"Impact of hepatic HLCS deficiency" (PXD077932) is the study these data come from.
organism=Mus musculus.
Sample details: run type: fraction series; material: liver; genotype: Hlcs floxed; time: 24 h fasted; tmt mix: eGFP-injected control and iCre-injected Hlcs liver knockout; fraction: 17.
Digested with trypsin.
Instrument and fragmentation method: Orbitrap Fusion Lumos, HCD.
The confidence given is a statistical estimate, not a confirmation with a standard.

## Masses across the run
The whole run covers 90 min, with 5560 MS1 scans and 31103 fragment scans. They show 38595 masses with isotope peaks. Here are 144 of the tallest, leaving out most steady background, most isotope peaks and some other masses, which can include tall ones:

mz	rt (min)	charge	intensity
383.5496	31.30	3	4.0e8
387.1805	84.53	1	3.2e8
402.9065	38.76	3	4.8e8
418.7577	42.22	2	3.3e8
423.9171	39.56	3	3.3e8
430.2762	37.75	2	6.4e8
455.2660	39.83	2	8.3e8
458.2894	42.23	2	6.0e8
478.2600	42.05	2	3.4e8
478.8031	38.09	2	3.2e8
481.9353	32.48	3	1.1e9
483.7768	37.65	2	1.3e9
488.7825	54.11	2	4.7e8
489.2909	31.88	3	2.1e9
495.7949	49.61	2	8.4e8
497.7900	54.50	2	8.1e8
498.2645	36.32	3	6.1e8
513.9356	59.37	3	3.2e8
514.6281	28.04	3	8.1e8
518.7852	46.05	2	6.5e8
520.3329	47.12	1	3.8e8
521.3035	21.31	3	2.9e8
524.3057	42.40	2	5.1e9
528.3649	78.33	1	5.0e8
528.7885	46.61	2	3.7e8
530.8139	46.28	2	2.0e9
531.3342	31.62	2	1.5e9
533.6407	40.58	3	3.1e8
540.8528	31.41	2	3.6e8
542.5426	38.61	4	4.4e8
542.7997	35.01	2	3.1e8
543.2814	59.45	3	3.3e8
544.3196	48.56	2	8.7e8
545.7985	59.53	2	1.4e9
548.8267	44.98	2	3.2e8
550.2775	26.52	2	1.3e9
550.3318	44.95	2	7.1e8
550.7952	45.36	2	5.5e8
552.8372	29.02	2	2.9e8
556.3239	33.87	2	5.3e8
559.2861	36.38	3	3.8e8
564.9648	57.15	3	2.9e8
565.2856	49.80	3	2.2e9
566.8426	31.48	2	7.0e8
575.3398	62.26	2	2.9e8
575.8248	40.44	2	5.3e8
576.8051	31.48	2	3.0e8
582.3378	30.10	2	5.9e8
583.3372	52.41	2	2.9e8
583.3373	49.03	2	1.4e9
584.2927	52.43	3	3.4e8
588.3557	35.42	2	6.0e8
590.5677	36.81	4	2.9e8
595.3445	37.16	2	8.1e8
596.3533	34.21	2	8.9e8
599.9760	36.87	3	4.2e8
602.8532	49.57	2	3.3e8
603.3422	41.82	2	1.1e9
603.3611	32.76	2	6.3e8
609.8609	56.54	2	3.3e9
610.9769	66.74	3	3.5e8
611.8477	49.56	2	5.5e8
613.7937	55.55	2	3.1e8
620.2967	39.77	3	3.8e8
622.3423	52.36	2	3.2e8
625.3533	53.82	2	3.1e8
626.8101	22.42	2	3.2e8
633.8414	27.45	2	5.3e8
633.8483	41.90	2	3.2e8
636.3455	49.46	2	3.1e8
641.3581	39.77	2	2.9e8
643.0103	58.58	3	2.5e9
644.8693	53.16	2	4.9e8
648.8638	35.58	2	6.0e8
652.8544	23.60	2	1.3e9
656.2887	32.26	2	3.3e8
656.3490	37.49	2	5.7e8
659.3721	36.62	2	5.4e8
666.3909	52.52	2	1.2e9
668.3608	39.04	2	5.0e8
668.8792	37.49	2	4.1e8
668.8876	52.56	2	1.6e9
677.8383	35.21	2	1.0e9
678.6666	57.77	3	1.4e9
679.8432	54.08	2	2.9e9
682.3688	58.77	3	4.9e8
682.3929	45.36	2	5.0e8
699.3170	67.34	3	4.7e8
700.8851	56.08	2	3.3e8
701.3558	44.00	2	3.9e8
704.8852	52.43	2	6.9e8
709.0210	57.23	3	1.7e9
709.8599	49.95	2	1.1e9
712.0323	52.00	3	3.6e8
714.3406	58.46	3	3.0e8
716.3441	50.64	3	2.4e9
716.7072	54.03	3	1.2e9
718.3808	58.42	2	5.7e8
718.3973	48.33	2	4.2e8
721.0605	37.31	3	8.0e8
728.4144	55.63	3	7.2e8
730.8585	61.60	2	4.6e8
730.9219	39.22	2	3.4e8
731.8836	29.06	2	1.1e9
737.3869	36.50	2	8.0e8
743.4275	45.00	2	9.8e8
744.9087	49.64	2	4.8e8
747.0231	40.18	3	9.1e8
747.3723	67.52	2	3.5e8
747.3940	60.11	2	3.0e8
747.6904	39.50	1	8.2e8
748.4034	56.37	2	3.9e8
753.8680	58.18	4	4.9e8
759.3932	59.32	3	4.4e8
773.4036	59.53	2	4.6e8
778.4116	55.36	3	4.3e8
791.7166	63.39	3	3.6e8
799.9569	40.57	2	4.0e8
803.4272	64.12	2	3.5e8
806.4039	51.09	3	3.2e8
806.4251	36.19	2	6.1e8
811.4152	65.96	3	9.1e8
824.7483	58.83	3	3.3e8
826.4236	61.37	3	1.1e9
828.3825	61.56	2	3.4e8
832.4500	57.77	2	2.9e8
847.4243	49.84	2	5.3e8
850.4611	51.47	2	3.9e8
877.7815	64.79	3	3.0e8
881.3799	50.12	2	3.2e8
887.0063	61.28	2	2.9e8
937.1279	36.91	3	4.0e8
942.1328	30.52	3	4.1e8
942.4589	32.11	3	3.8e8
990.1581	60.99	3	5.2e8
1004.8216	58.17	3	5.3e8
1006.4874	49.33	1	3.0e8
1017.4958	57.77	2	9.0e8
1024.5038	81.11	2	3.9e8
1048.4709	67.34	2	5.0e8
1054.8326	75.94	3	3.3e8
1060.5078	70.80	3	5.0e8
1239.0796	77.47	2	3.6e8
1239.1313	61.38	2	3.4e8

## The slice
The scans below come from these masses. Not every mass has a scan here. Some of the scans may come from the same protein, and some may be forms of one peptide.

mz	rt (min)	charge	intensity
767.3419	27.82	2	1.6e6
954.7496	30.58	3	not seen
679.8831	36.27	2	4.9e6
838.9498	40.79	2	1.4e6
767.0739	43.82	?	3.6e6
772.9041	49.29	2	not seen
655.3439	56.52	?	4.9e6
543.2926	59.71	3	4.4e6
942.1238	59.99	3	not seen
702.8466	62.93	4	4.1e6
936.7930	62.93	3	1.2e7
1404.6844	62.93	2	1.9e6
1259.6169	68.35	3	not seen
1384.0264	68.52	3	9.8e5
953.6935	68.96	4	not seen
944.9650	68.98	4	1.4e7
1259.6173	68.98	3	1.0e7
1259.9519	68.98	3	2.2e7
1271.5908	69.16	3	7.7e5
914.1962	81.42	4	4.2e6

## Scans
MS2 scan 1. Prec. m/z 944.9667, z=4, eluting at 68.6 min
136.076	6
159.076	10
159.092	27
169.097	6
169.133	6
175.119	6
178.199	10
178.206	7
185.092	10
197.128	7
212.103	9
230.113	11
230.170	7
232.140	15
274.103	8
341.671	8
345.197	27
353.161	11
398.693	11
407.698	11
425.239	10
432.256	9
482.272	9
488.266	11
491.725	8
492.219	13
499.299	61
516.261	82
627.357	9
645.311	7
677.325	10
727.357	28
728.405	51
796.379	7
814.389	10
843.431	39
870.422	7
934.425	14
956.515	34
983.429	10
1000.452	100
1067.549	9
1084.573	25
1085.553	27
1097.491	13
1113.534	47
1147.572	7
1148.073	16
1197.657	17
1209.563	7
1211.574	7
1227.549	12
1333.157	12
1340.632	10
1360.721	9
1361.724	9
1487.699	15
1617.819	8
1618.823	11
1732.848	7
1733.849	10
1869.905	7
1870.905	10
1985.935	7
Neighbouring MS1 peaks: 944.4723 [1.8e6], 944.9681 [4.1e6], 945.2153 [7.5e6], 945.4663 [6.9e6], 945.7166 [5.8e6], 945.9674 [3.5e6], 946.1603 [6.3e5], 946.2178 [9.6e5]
Hits:
#1 [TMT6plex]-N[Deamidated]GNPNSEGLPSWPVLDHDEQYLQLDTQPAVGR (0.98)
From: Pyrethroid hydrolase Ces2a (Ces2a, Q8QZR3)
Labelled peaks:
136.076  Imm-Y
159.092  Imm-W
169.097  int(PA)
169.133  int(PV-CO)
175.119  y1
185.092  int(PS)
197.128  int(PV)
212.103  int(NP)
230.113  int(TQ)
230.170  cleaved tag
232.140  y2
274.103  int(SEG)
345.197  b1
425.239  int(PVLD)
482.272  y5-NH3
488.266  a3
499.299  y5
516.261  b3
627.357  y6
677.325  int(PVLDHD)
727.357  b5
728.405  y7
796.379  b6-H2O
814.389  b6
843.431  y8
956.515  y9
983.429  b8-NH3
1000.452  b8
1067.549  y10-NH3
1084.573  y10
1113.534  b9
1147.572  y20++
1148.073  y20++ 13C
1197.657  y11
1360.721  y12
1361.724  y12 13C
1617.819  y14
1618.823  y14 13C
1732.848  y15
1733.849  y15 13C
1869.905  y16
1870.905  y16 13C

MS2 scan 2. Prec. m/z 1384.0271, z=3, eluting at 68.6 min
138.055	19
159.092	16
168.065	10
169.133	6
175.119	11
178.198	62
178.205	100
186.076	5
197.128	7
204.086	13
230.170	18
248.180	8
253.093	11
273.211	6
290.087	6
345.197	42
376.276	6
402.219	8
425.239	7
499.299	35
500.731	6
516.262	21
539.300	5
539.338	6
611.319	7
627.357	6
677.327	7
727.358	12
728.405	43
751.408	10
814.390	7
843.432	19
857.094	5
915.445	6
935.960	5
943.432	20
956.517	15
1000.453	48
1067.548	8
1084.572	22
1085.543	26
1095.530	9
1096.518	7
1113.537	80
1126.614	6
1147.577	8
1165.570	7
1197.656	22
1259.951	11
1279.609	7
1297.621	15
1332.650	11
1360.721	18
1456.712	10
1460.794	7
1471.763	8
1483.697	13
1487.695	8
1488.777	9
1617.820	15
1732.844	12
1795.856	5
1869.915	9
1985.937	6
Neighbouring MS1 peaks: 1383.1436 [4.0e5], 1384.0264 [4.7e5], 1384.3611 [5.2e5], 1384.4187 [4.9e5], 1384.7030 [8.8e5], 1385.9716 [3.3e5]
Against scan 1, the neutral mass is about 373.22 Da heavier. The peaks in common include scan 1's y9, y10, y11, y12, y14, y15, y16 and y20++.
Hits:
#1 [TMT6plex]-FARNGNPNSEGLPSWPVLDHDEQYLQLDTQPAVGR (0.90)
From: Pyrethroid hydrolase Ces2a (Ces2a, Q8QZR3)
Labelled peaks:
159.092  Imm-W
175.119  y1
230.170  cleaved tag
425.239  int(PVLD)
499.299  y5
627.357  y6
677.327  int(PVLDHD)
728.405  y7
843.432  y8
956.517  y9
1067.548  y10-NH3
1084.572  y10
1147.577  y20++
1197.656  y11
1332.650  y23++
1360.721  y12
1471.763  y13-NH3
1488.777  y13
1617.820  y14
1732.844  y15
1869.915  y16

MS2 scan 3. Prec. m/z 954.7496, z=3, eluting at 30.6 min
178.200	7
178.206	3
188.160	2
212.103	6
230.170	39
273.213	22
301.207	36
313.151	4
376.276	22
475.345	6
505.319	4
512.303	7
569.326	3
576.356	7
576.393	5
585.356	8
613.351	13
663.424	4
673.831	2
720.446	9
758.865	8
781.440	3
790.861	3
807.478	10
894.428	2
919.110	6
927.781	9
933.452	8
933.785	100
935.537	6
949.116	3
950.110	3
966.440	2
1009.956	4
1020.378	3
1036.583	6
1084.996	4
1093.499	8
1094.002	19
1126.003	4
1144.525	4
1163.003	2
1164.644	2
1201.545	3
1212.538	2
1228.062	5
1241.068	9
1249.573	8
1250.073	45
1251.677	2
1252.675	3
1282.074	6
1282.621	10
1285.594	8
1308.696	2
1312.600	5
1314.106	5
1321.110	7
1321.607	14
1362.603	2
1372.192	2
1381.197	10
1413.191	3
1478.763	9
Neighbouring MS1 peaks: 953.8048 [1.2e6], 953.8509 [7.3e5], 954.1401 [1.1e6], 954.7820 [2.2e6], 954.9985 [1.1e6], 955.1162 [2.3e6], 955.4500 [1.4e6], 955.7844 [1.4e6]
Hits: no peptide assigned

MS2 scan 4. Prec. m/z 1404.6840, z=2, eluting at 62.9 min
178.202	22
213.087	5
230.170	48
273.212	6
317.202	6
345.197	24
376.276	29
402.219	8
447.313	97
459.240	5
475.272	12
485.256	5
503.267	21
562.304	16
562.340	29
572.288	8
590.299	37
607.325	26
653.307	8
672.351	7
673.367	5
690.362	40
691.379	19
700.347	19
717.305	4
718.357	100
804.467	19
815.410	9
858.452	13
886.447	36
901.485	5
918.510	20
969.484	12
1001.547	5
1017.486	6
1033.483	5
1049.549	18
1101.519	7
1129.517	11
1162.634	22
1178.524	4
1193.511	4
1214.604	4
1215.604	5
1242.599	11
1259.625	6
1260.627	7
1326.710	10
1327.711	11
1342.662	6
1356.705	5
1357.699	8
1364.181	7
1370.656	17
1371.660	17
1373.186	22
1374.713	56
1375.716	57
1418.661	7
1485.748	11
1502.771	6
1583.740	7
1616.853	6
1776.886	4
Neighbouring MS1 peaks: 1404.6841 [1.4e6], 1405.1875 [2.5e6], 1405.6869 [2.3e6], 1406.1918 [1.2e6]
Hits:
#1 [TMT6plex]-DGTSQPAM[Oxidation]C[Carbamidomethyl]LQPDIMNLEDAK[TMT6plex] (0.99)
From: Pyrethroid hydrolase Ces2a (Ces2a, Q8QZR3)
Labelled peaks:
213.087  int(PD)
230.170  cleaved tag
317.202  a1
345.197  b1
376.276  y1
402.219  b2
447.313  y2
475.272  a3
485.256  b3-H2O
503.267  b3
562.304  a4
562.340  y3
572.288  b4-H2O
590.299  b4
673.367  y4-H2O
690.362  a5
691.379  y4
700.347  b5-H2O
717.305  int(PAM[Oxidation]C[Carbamidomethyl]LQ)
718.357  b5
804.467  y5
815.410  b6
858.452  a7
886.447  b7
901.485  y6-NH3
918.510  y6
969.484  b8-CH4SO
1033.483  b8
1049.549  y7
1101.519  y17-NH3++
1129.517  b9-CH4SO
1162.634  y8
1193.511  b9
1242.599  b10-CH4SO
1260.627  y9-NH3
1356.705  y10-H2O
1357.699  y10-NH3
1370.656  b11-CH4SO
1371.660  b11-CH4SO 13C
1374.713  y10
1375.716  y10 13C
1485.748  y11-NH3
1502.771  y11

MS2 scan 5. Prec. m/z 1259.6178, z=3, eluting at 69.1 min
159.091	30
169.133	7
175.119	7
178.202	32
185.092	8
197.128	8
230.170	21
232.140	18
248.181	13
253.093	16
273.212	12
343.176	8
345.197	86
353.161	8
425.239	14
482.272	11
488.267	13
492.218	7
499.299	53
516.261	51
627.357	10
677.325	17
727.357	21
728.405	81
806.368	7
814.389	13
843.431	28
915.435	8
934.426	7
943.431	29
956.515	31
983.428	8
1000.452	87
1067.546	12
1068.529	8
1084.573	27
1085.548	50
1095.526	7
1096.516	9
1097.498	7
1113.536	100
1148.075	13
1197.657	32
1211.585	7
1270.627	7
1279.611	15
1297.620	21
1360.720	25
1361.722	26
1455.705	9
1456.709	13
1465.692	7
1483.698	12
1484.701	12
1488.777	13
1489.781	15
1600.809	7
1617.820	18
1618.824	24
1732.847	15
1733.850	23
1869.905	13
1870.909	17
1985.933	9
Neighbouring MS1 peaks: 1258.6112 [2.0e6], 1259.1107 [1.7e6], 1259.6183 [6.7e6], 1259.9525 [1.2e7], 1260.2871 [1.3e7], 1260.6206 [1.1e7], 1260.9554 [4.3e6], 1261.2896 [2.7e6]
Same neutral mass as scan 1, in a different charge state. Recurring here: that scan's y8, y9, y10, y11, y12, y14, y15 and y16.
Hits:
#1 [TMT6plex]-N[Deamidated]GNPNSEGLPSWPVLDHDEQYLQLDTQPAVGR (0.98)
From: Pyrethroid hydrolase Ces2a (Ces2a, Q8QZR3)
Labelled peaks:
159.091  Imm-W
169.133  int(PV-CO)
175.119  y1
185.092  int(PS)
197.128  int(PV)
230.170  cleaved tag
232.140  y2
253.093  int(DH)
345.197  b1
425.239  int(PVLD)
482.272  y5-NH3
488.267  a3
499.299  y5
516.261  b3
627.357  y6
677.325  int(PVLDHD)
727.357  b5
728.405  y7
814.389  b6
843.431  y8
915.435  a7
943.431  b7
956.515  y9
983.428  b8-NH3
1000.452  b8
1067.546  y10-NH3
1084.573  y10
1085.548  a9
1095.526  b9-H2O
1096.516  b9-NH3
1113.536  b9
1197.657  y11
1279.611  b11-H2O
1297.620  b11
1360.720  y12
1361.722  y12 13C
1455.705  a12
1456.709  a12 13C
1465.692  b12-H2O
1483.698  b12
1484.701  b12 13C
1488.777  y13
1489.781  y13 13C
1617.820  y14
1618.824  y14 13C
1732.847  y15
1733.850  y15 13C
1869.905  y16
1870.909  y16 13C

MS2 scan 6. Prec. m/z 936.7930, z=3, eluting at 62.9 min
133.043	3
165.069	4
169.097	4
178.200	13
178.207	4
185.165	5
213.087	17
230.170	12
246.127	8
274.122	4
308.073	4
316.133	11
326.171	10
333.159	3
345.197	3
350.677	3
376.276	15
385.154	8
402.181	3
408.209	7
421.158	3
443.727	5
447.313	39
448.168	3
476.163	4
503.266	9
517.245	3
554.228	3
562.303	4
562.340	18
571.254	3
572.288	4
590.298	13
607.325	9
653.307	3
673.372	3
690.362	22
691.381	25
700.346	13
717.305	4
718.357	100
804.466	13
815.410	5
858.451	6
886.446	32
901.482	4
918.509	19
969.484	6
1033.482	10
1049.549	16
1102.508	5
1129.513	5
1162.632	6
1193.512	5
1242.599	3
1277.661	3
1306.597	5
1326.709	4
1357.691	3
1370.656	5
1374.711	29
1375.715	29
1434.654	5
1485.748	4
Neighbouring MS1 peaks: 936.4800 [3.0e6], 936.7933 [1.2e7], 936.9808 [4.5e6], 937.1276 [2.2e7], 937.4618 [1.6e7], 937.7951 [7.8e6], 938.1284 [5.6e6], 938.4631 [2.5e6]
The same neutral mass as scan 4, in a different charge state and at about the same time. Shared peaks include that scan's y2, y3, y4, y5, y6, y7, y8 and y10.
Hits:
#1 [TMT6plex]-DGTSQPAM[Oxidation]C[Carbamidomethyl]LQPDIMNLEDAK[TMT6plex] (0.99)
From: Pyrethroid hydrolase Ces2a (Ces2a, Q8QZR3)
Labelled peaks:
133.043  Imm-C(cam)
169.097  int(PA)
213.087  int(PD)
230.170  cleaved tag
246.127  int(C[Carbamidomethyl]L-CO)
274.122  int(C[Carbamidomethyl]L)
308.073  int(M[Oxidation]C[Carbamidomethyl])
316.133  int(PAM[Oxidation])
326.171  int(PDI)
345.197  b1
376.276  y1
402.181  int(C[Carbamidomethyl]LQ)
421.158  int(M[Oxidation]C[Carbamidomethyl]L)
447.313  y2
476.163  int(PAM[Oxidation]C[Carbamidomethyl])
503.266  b3
562.303  a4
562.340  y3
571.254  int(PDIMN)
572.288  b4-H2O
590.298  b4
673.372  y4-H2O
690.362  a5
691.381  y4
700.346  b5-H2O
717.305  int(PAM[Oxidation]C[Carbamidomethyl]LQ)
718.357  b5
804.466  y5
815.410  b6
858.451  a7
886.446  b7
901.482  y6-NH3
918.509  y6
969.484  b8-CH4SO
1033.482  b8
1049.549  y7
1129.513  b9-CH4SO
1162.632  y8
1193.512  b9
1242.599  b10-CH4SO
1277.661  y9
1306.597  b10
1357.691  y10-NH3
1370.656  b11-CH4SO
1374.711  y10
1375.715  y10 13C
1434.654  b11
1485.748  y11-NH3

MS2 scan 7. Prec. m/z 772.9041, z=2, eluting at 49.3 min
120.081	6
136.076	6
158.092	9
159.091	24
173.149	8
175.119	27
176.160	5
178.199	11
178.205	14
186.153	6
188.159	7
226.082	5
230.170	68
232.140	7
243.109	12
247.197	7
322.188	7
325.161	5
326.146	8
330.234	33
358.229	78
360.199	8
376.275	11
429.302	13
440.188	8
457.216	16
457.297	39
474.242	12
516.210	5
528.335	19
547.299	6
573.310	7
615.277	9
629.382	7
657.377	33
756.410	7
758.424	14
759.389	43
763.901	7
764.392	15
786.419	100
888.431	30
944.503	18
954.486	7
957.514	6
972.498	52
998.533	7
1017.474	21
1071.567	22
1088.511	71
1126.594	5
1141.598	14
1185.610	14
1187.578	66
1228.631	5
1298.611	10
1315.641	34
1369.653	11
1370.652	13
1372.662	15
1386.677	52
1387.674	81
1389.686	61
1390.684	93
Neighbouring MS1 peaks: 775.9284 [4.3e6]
Hits:
#1 [TMT6plex]-QVAEEWVNQGR (0.99)
From: N-acetylneuraminate lyase (Npl, Q9DCJ9)
Labelled peaks:
158.092  y1-NH3
159.091  Imm-W
175.119  y1
230.170  cleaved tag
232.140  y2
243.109  int(NQ)
330.234  a1
358.229  b1
360.199  y3
429.302  a2
457.216  y4-NH3
457.297  b2
474.242  y4
516.210  int(AEEW)
528.335  b3
573.310  y5
629.382  a4
657.377  b4
758.424  a5
759.389  y6
763.901  p-H2O++
764.392  p-NH3++
786.419  b5
888.431  y7
944.503  a6
954.486  b6-H2O
972.498  b6
1017.474  y8
1071.567  b7
1088.511  y9
1185.610  b8
1187.578  y10

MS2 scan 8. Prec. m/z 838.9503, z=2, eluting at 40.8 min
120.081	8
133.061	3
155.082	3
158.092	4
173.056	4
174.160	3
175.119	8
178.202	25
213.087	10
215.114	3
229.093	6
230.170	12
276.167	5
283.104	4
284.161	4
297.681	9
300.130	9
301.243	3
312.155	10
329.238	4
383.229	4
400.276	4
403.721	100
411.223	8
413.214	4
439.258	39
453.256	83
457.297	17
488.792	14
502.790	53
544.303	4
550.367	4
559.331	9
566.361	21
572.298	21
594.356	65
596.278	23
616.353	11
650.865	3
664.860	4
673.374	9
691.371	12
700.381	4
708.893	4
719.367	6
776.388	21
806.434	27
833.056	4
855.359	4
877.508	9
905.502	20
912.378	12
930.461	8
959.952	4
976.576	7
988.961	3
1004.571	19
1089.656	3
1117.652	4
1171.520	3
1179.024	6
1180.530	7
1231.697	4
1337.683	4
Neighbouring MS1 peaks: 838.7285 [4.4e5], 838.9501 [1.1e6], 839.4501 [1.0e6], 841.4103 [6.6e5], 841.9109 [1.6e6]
Hits:
#1 [TMT6plex]-VAGHPDVVINNAAGN (0.99)
From: 2,4-dienoyl-CoA reductase [(3E)-enoyl-CoA-producing], mitochondrial (Decr1, Q9CQ62)
Labelled peaks:
133.061  y1
173.056  y2-NH3
213.087  int(PD)
229.093  int(NN)
230.170  cleaved tag
300.130  int(NNA)
301.243  a1
312.155  int(PDV)
329.238  b1
400.276  b2
411.223  int(PDVV)
413.214  int(INNA)
453.256  b7++
457.297  b3
502.790  b8++
559.331  b9++
566.361  a4
594.356  b4
616.353  b10++
664.860  b11-NH3++
673.374  b11++
700.381  b12-NH3++
708.893  b12++
806.434  b6
877.508  a7
905.502  b7
976.576  a8
1004.571  b8
1089.656  a9
1117.652  b9
1231.697  b10

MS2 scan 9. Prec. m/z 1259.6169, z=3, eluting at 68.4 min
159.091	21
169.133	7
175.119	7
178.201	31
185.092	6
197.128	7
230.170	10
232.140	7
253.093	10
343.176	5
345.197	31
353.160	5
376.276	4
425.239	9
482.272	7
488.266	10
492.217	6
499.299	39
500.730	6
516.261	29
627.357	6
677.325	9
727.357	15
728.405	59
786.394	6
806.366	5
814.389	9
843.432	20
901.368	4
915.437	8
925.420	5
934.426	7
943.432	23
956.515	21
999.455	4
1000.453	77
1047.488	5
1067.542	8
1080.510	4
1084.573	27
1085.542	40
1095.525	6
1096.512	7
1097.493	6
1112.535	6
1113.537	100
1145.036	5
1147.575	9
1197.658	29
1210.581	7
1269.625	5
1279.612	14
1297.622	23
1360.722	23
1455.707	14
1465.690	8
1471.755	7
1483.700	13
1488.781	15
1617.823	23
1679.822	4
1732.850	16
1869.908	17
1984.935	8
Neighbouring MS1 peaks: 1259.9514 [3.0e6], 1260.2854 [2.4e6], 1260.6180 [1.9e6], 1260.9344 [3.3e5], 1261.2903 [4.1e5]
Same precursor as scan 5. Shared peaks include scan 5's y9, y10, y11, y12, y13, y14, y15 and y16.
Hits:
#1 [TMT6plex]-N[Deamidated]GNPNSEGLPSWPVLDHDEQYLQLDTQPAVGR (0.99)
From: Pyrethroid hydrolase Ces2a (Ces2a, Q8QZR3)
Labelled peaks:
159.091  Imm-W
169.133  int(PV-CO)
175.119  y1
185.092  int(PS)
197.128  int(PV)
230.170  cleaved tag
232.140  y2
253.093  int(DH)
345.197  b1
425.239  int(PVLD)
482.272  y5-NH3
488.266  a3
499.299  y5
516.261  b3
627.357  y6
677.325  int(PVLDHD)
727.357  b5
728.405  y7
786.394  a6
814.389  b6
843.432  y8
915.437  a7
925.420  b7-H2O
943.432  b7
956.515  y9
1000.453  b8
1067.542  y10-NH3
1080.510  b18++
1084.573  y10
1085.542  a9
1095.525  b9-H2O
1096.512  b9-NH3
1113.537  b9
1145.036  b19++
1147.575  y20++
1197.658  y11
1210.581  b10
1269.625  a11
1279.612  b11-H2O
1297.622  b11
1360.722  y12
1455.707  a12
1465.690  b12-H2O
1471.755  y13-NH3
1483.700  b12
1488.781  y13
1617.823  y14
1679.822  b14
1732.850  y15
1869.908  y16
1984.935  y17

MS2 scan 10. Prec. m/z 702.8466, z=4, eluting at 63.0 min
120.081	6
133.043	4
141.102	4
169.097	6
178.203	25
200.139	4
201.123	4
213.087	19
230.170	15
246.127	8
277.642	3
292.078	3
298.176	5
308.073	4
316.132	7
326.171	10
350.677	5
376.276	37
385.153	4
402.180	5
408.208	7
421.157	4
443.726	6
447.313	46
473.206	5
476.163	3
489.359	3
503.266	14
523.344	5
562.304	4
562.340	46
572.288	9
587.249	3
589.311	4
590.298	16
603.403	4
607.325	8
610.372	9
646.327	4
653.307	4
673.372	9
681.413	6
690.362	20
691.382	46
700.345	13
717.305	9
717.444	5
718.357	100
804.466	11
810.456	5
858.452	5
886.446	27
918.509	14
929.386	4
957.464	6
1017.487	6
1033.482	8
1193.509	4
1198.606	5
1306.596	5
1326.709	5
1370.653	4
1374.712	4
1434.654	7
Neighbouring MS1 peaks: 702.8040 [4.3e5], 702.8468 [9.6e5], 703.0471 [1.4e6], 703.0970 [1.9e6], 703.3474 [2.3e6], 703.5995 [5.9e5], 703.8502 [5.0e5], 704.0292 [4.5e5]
The same neutral mass as scan 6, at another charge and at about the same time. Shared peaks include that scan's b11, y1, y2, y3, y4, y5, y6 and y10.
Hits:
#1 [TMT6plex]-DGTSQPAM[Oxidation]C[Carbamidomethyl]LQPDIMNLEDAK[TMT6plex] (0.99)
From: Pyrethroid hydrolase Ces2a (Ces2a, Q8QZR3)
Labelled peaks:
133.043  Imm-C(cam)
141.102  int(PA-CO)
169.097  int(PA)
213.087  int(PD)
230.170  cleaved tag
308.073  int(M[Oxidation]C[Carbamidomethyl])
316.132  int(PAM[Oxidation])
326.171  int(PDI)
376.276  y1
402.180  int(C[Carbamidomethyl]LQ)
421.157  int(M[Oxidation]C[Carbamidomethyl]L)
447.313  y2
476.163  int(PAM[Oxidation]C[Carbamidomethyl])
503.266  b3
562.304  a4
562.340  y3
572.288  b4-H2O
590.298  b4
673.372  y4-H2O
690.362  a5
691.382  y4
700.345  b5-H2O
717.305  int(PAM[Oxidation]C[Carbamidomethyl]LQ)
718.357  b5
804.466  y5
858.452  a7
886.446  b7
918.509  y6
1033.482  b8
1193.509  b9
1306.596  b10
1370.653  b11-CH4SO
1374.712  y10
1434.654  b11

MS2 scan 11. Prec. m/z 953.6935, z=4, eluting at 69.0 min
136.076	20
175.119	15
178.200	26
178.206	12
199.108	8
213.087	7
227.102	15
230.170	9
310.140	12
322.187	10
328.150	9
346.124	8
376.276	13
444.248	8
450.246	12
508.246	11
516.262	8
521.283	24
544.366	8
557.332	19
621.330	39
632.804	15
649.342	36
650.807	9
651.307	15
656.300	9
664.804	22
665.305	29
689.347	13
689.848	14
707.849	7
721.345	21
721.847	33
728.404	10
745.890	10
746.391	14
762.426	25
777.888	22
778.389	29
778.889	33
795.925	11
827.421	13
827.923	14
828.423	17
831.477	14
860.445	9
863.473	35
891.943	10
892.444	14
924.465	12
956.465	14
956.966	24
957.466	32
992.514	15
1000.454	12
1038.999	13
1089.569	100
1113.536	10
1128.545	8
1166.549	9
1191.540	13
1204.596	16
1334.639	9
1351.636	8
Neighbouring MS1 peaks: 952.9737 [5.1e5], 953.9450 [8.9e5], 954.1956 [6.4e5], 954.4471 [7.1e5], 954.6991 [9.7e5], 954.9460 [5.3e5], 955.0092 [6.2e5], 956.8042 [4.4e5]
Hits:
#1 [TMT6plex]-M[Oxidation]MLPPEC[Carbamidomethyl]SHLLVEEYMGDTEDPETLQAQFR (0.65)
#2 [TMT6plex]-MM[Oxidation]LPPEC[Carbamidomethyl]SHLLVEEYMGDTEDPETLQAQFR (0.35)
From: Pyrethroid hydrolase Ces2a (Ces2a, Q8QZR3)
Labelled peaks (best match):
136.076  Imm-Y
175.119  y1
199.108  int(PE-CO)
213.087  int(DP)
227.102  int(PE)
230.170  cleaved tag
310.140  int(PET-H2O)
322.187  y2
328.150  int(PET)
346.124  int(DTE)
444.248  b2-CH4SO
450.246  y3
508.246  b2
521.283  y4
557.332  b3-CH4SO
621.330  b3
649.342  y5
664.804  b9++
665.305  b9++ 13C
721.345  b10++
721.847  b10++ 13C
762.426  y6
777.888  b11++
778.389  b11++ 13C
778.889  b11++ 13C2
827.421  b12++
827.923  b12++ 13C
828.423  b12++ 13C2
863.473  y7
891.943  b13++
892.444  b13++ 13C
956.465  b14++
956.966  b14++ 13C
957.466  b14++ 13C2
992.514  y8
1089.569  y9
1191.540  b8
1204.596  y10

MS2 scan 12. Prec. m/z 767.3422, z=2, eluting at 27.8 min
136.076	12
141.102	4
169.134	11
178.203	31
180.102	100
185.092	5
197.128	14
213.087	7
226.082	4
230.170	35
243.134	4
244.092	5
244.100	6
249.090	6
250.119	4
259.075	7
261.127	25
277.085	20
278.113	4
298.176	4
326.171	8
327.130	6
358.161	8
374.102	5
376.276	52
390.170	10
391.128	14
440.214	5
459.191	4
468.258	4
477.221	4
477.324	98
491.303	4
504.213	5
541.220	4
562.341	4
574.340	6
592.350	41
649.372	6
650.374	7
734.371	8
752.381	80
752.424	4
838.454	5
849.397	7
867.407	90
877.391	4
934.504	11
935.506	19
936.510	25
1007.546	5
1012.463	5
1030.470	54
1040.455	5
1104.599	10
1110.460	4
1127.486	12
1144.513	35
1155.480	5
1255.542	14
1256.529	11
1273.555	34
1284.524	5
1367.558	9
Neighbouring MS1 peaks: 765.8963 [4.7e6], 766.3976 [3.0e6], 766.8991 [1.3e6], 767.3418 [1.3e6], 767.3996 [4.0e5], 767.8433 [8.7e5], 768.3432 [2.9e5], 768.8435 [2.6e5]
Hits:
#1 IM[Oxidation]ENYDC[Carbamidomethyl]DTK[TMT6plex] (0.99)
From: ATP-binding cassette sub-family F member 3 (Abcf3, Q8K268)
Labelled peaks:
136.076  Imm-Y
197.128  b2-CH4SO
226.082  int(EN-H2O)
230.170  cleaved tag
244.092  int(EN)
249.090  int(M[Oxidation]E-CO)
250.119  int(NY-CO)
259.075  int(M[Oxidation]E-H2O)
261.127  b2
277.085  int(M[Oxidation]E)
278.113  int(NY)
326.171  b3-CH4SO
376.276  y1
390.170  b3
391.128  int(M[Oxidation]EN)
440.214  b4-CH4SO
477.324  y2
504.213  b4
574.340  y3-H2O
592.350  y3
734.371  y4-H2O
752.381  y4
849.397  y5-H2O
867.407  y5
1012.463  y6-H2O
1030.470  y6
1127.486  y7-NH3
1144.513  y7
1255.542  y8-H2O
1256.529  y8-NH3
1273.555  y8

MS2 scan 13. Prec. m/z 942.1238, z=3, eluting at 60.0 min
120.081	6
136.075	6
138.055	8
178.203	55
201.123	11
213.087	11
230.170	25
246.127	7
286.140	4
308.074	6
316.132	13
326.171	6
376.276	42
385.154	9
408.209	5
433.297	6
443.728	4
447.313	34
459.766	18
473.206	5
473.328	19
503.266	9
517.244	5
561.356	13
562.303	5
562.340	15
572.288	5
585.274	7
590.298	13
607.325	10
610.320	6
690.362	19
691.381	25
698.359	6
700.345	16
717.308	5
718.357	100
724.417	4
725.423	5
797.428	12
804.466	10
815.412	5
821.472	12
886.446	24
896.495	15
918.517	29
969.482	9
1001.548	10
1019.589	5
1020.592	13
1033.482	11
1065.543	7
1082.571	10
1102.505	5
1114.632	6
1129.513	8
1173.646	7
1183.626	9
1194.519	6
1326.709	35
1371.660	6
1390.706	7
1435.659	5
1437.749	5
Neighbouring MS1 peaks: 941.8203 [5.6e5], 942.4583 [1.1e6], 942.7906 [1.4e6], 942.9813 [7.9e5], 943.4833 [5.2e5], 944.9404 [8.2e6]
Compared with scan 10, this peptide measures about 15.99 Da heavier. Recurring here: scan 10's b7, b8, y1, y2, y3, y4, y5 and y6. Shifted by that mass: that scan's y10 to 1390.706.
Hits:
#1 [TMT6plex]-DGTSQPAM[Oxidation]C[Carbamidomethyl]LQPDIM[Oxidation]NLEDAK[TMT6plex] (0.99)
From: Pyrethroid hydrolase Ces2a (Ces2a, Q8QZR3)
Labelled peaks:
213.087  int(PD)
230.170  cleaved tag
308.074  int(M[Oxidation]C[Carbamidomethyl])
316.132  int(PAM[Oxidation])
326.171  int(PDI)
376.276  y1
447.313  y2
473.206  int(PDIM[Oxidation])
503.266  b3
562.303  a4
562.340  y3
572.288  b4-H2O
590.298  b4
690.362  a5
691.381  y4
700.345  b5-H2O
717.308  int(PAM[Oxidation]C[Carbamidomethyl]LQ)
718.357  b5
804.466  y5
815.412  b6
886.446  b7
918.517  y6
969.482  b8-CH4SO
1001.548  y7-CH4SO
1033.482  b8
1065.543  y7
1114.632  y8-CH4SO
1129.513  b9-CH4SO
1326.709  y10-CH4SO
1390.706  y10

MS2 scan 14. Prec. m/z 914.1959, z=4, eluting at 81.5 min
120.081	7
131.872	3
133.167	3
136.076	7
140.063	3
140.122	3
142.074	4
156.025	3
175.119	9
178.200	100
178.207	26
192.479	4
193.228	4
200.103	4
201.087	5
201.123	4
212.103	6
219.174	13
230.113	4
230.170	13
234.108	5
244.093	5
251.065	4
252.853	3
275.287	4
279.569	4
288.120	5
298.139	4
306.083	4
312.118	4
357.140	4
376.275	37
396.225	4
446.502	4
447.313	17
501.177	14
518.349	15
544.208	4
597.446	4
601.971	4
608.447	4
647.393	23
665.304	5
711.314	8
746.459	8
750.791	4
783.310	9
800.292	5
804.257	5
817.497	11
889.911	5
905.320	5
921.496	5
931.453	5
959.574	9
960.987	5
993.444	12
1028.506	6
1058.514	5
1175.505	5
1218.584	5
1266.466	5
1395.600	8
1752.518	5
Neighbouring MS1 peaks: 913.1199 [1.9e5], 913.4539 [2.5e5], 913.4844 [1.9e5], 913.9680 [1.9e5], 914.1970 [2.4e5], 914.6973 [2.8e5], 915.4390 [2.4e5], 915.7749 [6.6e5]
Hits:
#1 NPAPC[Carbamidomethyl]QDPITGENLASC[Carbamidomethyl]LQAEAEDIAAAVEAAK[TMT6plex] (0.90)
From: Aldehyde dehydrogenase family 16 member A1 (Aldh16a1, Q571I9)
Labelled peaks:
212.103  b2
230.170  cleaved tag
288.120  int(TGE)
376.275  y1
447.313  y2
501.177  int(PC[Carbamidomethyl]QD)
518.349  y3
647.393  y4
711.314  int(PC[Carbamidomethyl]QDPI)
746.459  y5
783.310  b7
817.497  y6
959.574  y8
993.444  b9
1218.584  p+++

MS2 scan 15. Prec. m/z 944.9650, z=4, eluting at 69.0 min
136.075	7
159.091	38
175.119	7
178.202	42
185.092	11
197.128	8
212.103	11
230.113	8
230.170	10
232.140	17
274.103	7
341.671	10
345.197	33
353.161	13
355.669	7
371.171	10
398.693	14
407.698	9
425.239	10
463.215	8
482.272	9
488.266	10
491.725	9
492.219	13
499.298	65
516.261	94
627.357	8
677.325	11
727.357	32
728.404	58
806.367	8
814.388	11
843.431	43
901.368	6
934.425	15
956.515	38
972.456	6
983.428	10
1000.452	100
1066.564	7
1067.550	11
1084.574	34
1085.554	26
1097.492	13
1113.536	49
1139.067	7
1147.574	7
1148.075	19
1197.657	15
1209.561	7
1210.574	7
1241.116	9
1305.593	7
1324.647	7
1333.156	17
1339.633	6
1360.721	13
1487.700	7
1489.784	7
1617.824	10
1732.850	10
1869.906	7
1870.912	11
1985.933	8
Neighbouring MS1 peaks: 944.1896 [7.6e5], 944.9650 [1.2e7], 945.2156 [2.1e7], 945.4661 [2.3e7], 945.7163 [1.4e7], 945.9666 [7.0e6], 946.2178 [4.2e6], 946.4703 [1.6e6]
Same neutral mass as scan 5, at another charge and at about the same time. The peaks in common include that scan's y8, y9, y10, y11, y12, y14, y15 and y16.
Hits:
#1 [TMT6plex]-N[Deamidated]GNPNSEGLPSWPVLDHDEQYLQLDTQPAVGR (0.98)
From: Pyrethroid hydrolase Ces2a (Ces2a, Q8QZR3)
Labelled peaks:
136.075  Imm-Y
159.091  Imm-W
175.119  y1
185.092  int(PS)
197.128  int(PV)
212.103  int(NP)
230.113  int(TQ)
230.170  cleaved tag
232.140  y2
274.103  int(SEG)
345.197  b1
353.161  int(PSW-H2O)
371.171  int(PSW)
425.239  int(PVLD)
482.272  y5-NH3
488.266  a3
499.298  y5
516.261  b3
627.357  y6
677.325  int(PVLDHD)
727.357  b5
728.404  y7
814.388  b6
843.431  y8
956.515  y9
972.456  a8
983.428  b8-NH3
1000.452  b8
1066.564  y10-H2O
1067.550  y10-NH3
1084.574  y10
1113.536  b9
1139.067  y20-NH3++
1147.574  y20++
1197.657  y11
1360.721  y12
1617.824  y14
1732.850  y15
1869.906  y16
1870.912  y16 13C

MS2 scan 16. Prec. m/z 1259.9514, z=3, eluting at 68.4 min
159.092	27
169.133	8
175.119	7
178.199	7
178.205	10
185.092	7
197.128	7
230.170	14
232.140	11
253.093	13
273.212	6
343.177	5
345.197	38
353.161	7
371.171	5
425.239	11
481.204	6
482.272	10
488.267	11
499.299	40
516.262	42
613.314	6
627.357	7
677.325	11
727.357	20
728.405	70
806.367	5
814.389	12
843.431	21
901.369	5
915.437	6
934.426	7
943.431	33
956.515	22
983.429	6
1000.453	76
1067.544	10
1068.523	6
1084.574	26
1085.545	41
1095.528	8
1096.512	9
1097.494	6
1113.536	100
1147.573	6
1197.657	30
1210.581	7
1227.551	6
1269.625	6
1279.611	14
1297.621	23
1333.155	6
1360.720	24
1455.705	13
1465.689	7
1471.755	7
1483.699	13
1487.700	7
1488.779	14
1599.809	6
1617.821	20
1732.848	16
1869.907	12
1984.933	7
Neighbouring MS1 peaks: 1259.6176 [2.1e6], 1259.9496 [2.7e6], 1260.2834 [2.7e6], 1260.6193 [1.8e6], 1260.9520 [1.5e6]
Hits:
#1 [TMT6plex]-N[Deamidated]GNPNSEGLPSWPVLDHDEQYLQLDTQPAVGR selected as M+1 (0.90)
From: Pyrethroid hydrolase Ces2a (Ces2a, Q8QZR3)
Labelled peaks:
159.092  Imm-W
169.133  int(PV-CO)
175.119  y1
185.092  int(PS)
197.128  int(PV)
230.170  cleaved tag
232.140  y2
253.093  int(DH)
345.197  b1
353.161  int(PSW-H2O)
371.171  int(PSW)
425.239  int(PVLD)
481.204  int(LDHD)
482.272  y5-NH3
488.267  a3
499.299  y5
516.262  b3
613.314  b4
627.357  y6
677.325  int(PVLDHD)
727.357  b5
728.405  y7
814.389  b6
843.431  y8
915.437  a7
943.431  b7
956.515  y9
983.429  b8-NH3
1000.453  b8
1067.544  y10-NH3
1084.574  y10
1085.545  a9
1095.528  b9-H2O
1096.512  b9-NH3
1113.536  b9
1147.573  y20++
1197.657  y11
1210.581  b10
1269.625  a11
1279.611  b11-H2O
1297.621  b11
1360.720  y12
1455.705  a12
1465.689  b12-H2O
1471.755  y13-NH3
1483.699  b12
1488.779  y13
1599.809  y14-H2O
1617.821  y14
1732.848  y15
1869.907  y16
1984.933  y17

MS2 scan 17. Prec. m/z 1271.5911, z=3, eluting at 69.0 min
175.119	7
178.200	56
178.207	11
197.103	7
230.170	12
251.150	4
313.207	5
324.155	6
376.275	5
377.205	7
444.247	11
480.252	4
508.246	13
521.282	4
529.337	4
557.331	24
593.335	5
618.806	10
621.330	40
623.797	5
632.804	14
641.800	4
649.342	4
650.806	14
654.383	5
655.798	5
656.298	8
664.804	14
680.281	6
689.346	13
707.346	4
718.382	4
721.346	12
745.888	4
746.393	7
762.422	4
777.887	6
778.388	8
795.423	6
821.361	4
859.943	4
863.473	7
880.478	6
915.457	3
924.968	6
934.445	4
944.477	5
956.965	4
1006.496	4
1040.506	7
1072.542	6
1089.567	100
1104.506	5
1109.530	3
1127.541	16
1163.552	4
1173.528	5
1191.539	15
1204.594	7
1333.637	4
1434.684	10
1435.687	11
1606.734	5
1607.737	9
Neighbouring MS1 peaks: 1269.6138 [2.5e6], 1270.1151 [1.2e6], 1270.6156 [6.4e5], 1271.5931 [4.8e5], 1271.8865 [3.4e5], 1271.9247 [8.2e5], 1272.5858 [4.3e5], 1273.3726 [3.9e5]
Hits:
#1 [TMT6plex]-M[Oxidation]MLPPEC[Carbamidomethyl]SHLLVEEYMGDTEDPETLQAQFR selected as M+1 (0.98)
From: Pyrethroid hydrolase Ces2a (Ces2a, Q8QZR3)
Labelled peaks:
175.119  y1
230.170  cleaved tag
251.150  int(HL)
324.155  int(PPE)
377.205  b1
444.247  b2-CH4SO
480.252  a2
508.246  b2
521.282  y4
557.331  b3-CH4SO
593.335  a3
621.330  b3
649.342  y5
654.383  b4-CH4SO
655.798  b9-H2O++
656.298  b9-H2O++ 13C
664.804  b9++
718.382  b4
721.346  b10++
762.422  y6
777.887  b11++
778.388  b11++ 13C
863.473  y7
880.478  b6-CH4SO
944.477  b6
1040.506  b7-CH4SO
1072.542  y9-NH3
1089.567  y9
1104.506  b7
1127.541  b8-CH4SO
1163.552  a8
1173.528  b8-H2O
1191.539  b8
1204.594  y10
1333.637  y11
1434.684  y12
1435.687  y12 13C
1606.734  y14
1607.737  y14 13C

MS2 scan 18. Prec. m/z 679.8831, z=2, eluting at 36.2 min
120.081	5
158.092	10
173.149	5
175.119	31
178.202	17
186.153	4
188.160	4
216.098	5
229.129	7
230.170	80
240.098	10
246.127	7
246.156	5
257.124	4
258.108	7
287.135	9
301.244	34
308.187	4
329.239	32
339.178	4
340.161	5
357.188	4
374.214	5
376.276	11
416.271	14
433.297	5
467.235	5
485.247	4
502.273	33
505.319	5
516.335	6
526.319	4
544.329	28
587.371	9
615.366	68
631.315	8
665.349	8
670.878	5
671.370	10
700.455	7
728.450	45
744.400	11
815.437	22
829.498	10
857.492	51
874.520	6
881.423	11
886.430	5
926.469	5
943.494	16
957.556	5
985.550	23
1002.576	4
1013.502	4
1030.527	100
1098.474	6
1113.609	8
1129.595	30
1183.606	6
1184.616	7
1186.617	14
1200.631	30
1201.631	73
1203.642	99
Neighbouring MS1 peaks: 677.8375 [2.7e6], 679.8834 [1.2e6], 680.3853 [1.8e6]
Hits:
#1 [TMT6plex]-VSQALEQQAR (0.99)
From: Bone marrow stromal antigen 2 (Bst2, Q8R2Q8)
Labelled peaks:
158.092  y1-NH3
175.119  y1
216.098  int(SQ)
229.129  y2-NH3
230.170  cleaved tag
240.098  int(EQ-H2O)
246.156  y2
257.124  int(QQ)
258.108  int(EQ)
287.135  int(SQA)
301.244  a1
329.239  b1
357.188  y3-NH3
374.214  y3
416.271  b2
485.247  y4-NH3
502.273  y4
516.335  a3
526.319  b3-H2O
544.329  b3
587.371  a4
615.366  b4
631.315  y5
670.878  p-H2O++
671.370  p-NH3++
700.455  a5
728.450  b5
744.400  y6
815.437  y7
829.498  a6
857.492  b6
926.469  y8-NH3
943.494  y8
957.556  a7
985.550  b7
1013.502  y9-NH3
1030.527  y9
1113.609  b8

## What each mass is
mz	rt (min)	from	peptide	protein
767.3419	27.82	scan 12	IM[Oxidation]ENYDC[Carbamidomethyl]DTK[TMT6plex]	Abcf3
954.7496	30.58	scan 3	unknown	-
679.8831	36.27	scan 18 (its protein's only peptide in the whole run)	[TMT6plex]-VSQALEQQAR	Bst2 (rests on one peptide)
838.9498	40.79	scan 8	[TMT6plex]-VAGHPDVVINNAAGN	Decr1
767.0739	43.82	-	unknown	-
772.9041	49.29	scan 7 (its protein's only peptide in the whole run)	[TMT6plex]-QVAEEWVNQGR	Npl (rests on one peptide)
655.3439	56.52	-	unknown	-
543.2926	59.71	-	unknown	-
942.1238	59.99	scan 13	[TMT6plex]-DGTSQPAM[Oxidation]C[Carbamidomethyl]LQPDIM[Oxidation]NLEDAK[TMT6plex]	Ces2a
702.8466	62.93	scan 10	[TMT6plex]-DGTSQPAM[Oxidation]C[Carbamidomethyl]LQPDIMNLEDAK[TMT6plex]	Ces2a
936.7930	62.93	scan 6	[TMT6plex]-DGTSQPAM[Oxidation]C[Carbamidomethyl]LQPDIMNLEDAK[TMT6plex]	Ces2a
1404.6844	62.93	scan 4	[TMT6plex]-DGTSQPAM[Oxidation]C[Carbamidomethyl]LQPDIMNLEDAK[TMT6plex]	Ces2a
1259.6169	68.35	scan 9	[TMT6plex]-N[Deamidated]GNPNSEGLPSWPVLDHDEQYLQLDTQPAVGR	Ces2a
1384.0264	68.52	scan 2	[TMT6plex]-FARNGNPNSEGLPSWPVLDHDEQYLQLDTQPAVGR	Ces2a
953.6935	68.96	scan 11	[TMT6plex]-M[Oxidation]MLPPEC[Carbamidomethyl]SHLLVEEYMGDTEDPETLQAQFR (site uncertain)	Ces2a
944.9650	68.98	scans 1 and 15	[TMT6plex]-N[Deamidated]GNPNSEGLPSWPVLDHDEQYLQLDTQPAVGR	Ces2a
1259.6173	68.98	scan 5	[TMT6plex]-N[Deamidated]GNPNSEGLPSWPVLDHDEQYLQLDTQPAVGR	Ces2a
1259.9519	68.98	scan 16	[TMT6plex]-N[Deamidated]GNPNSEGLPSWPVLDHDEQYLQLDTQPAVGR selected as M+1	Ces2a
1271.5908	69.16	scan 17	[TMT6plex]-M[Oxidation]MLPPEC[Carbamidomethyl]SHLLVEEYMGDTEDPETLQAQFR selected as M+1	Ces2a
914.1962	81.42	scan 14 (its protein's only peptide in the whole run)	NPAPC[Carbamidomethyl]QDPITGENLASC[Carbamidomethyl]LQAEAEDIAAAVEAAK[TMT6plex]	Aldh16a1 (rests on one peptide)

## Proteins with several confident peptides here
- Scans 1, 2, 4, 5, 6, 9, 10, 11, 13, 15, 16 and 17: 4 peptides of Pyrethroid hydrolase Ces2a (Ces2a, Q8QZR3). These scans cover residues 87-107, 378-407 and 493-527 of its 558 residues.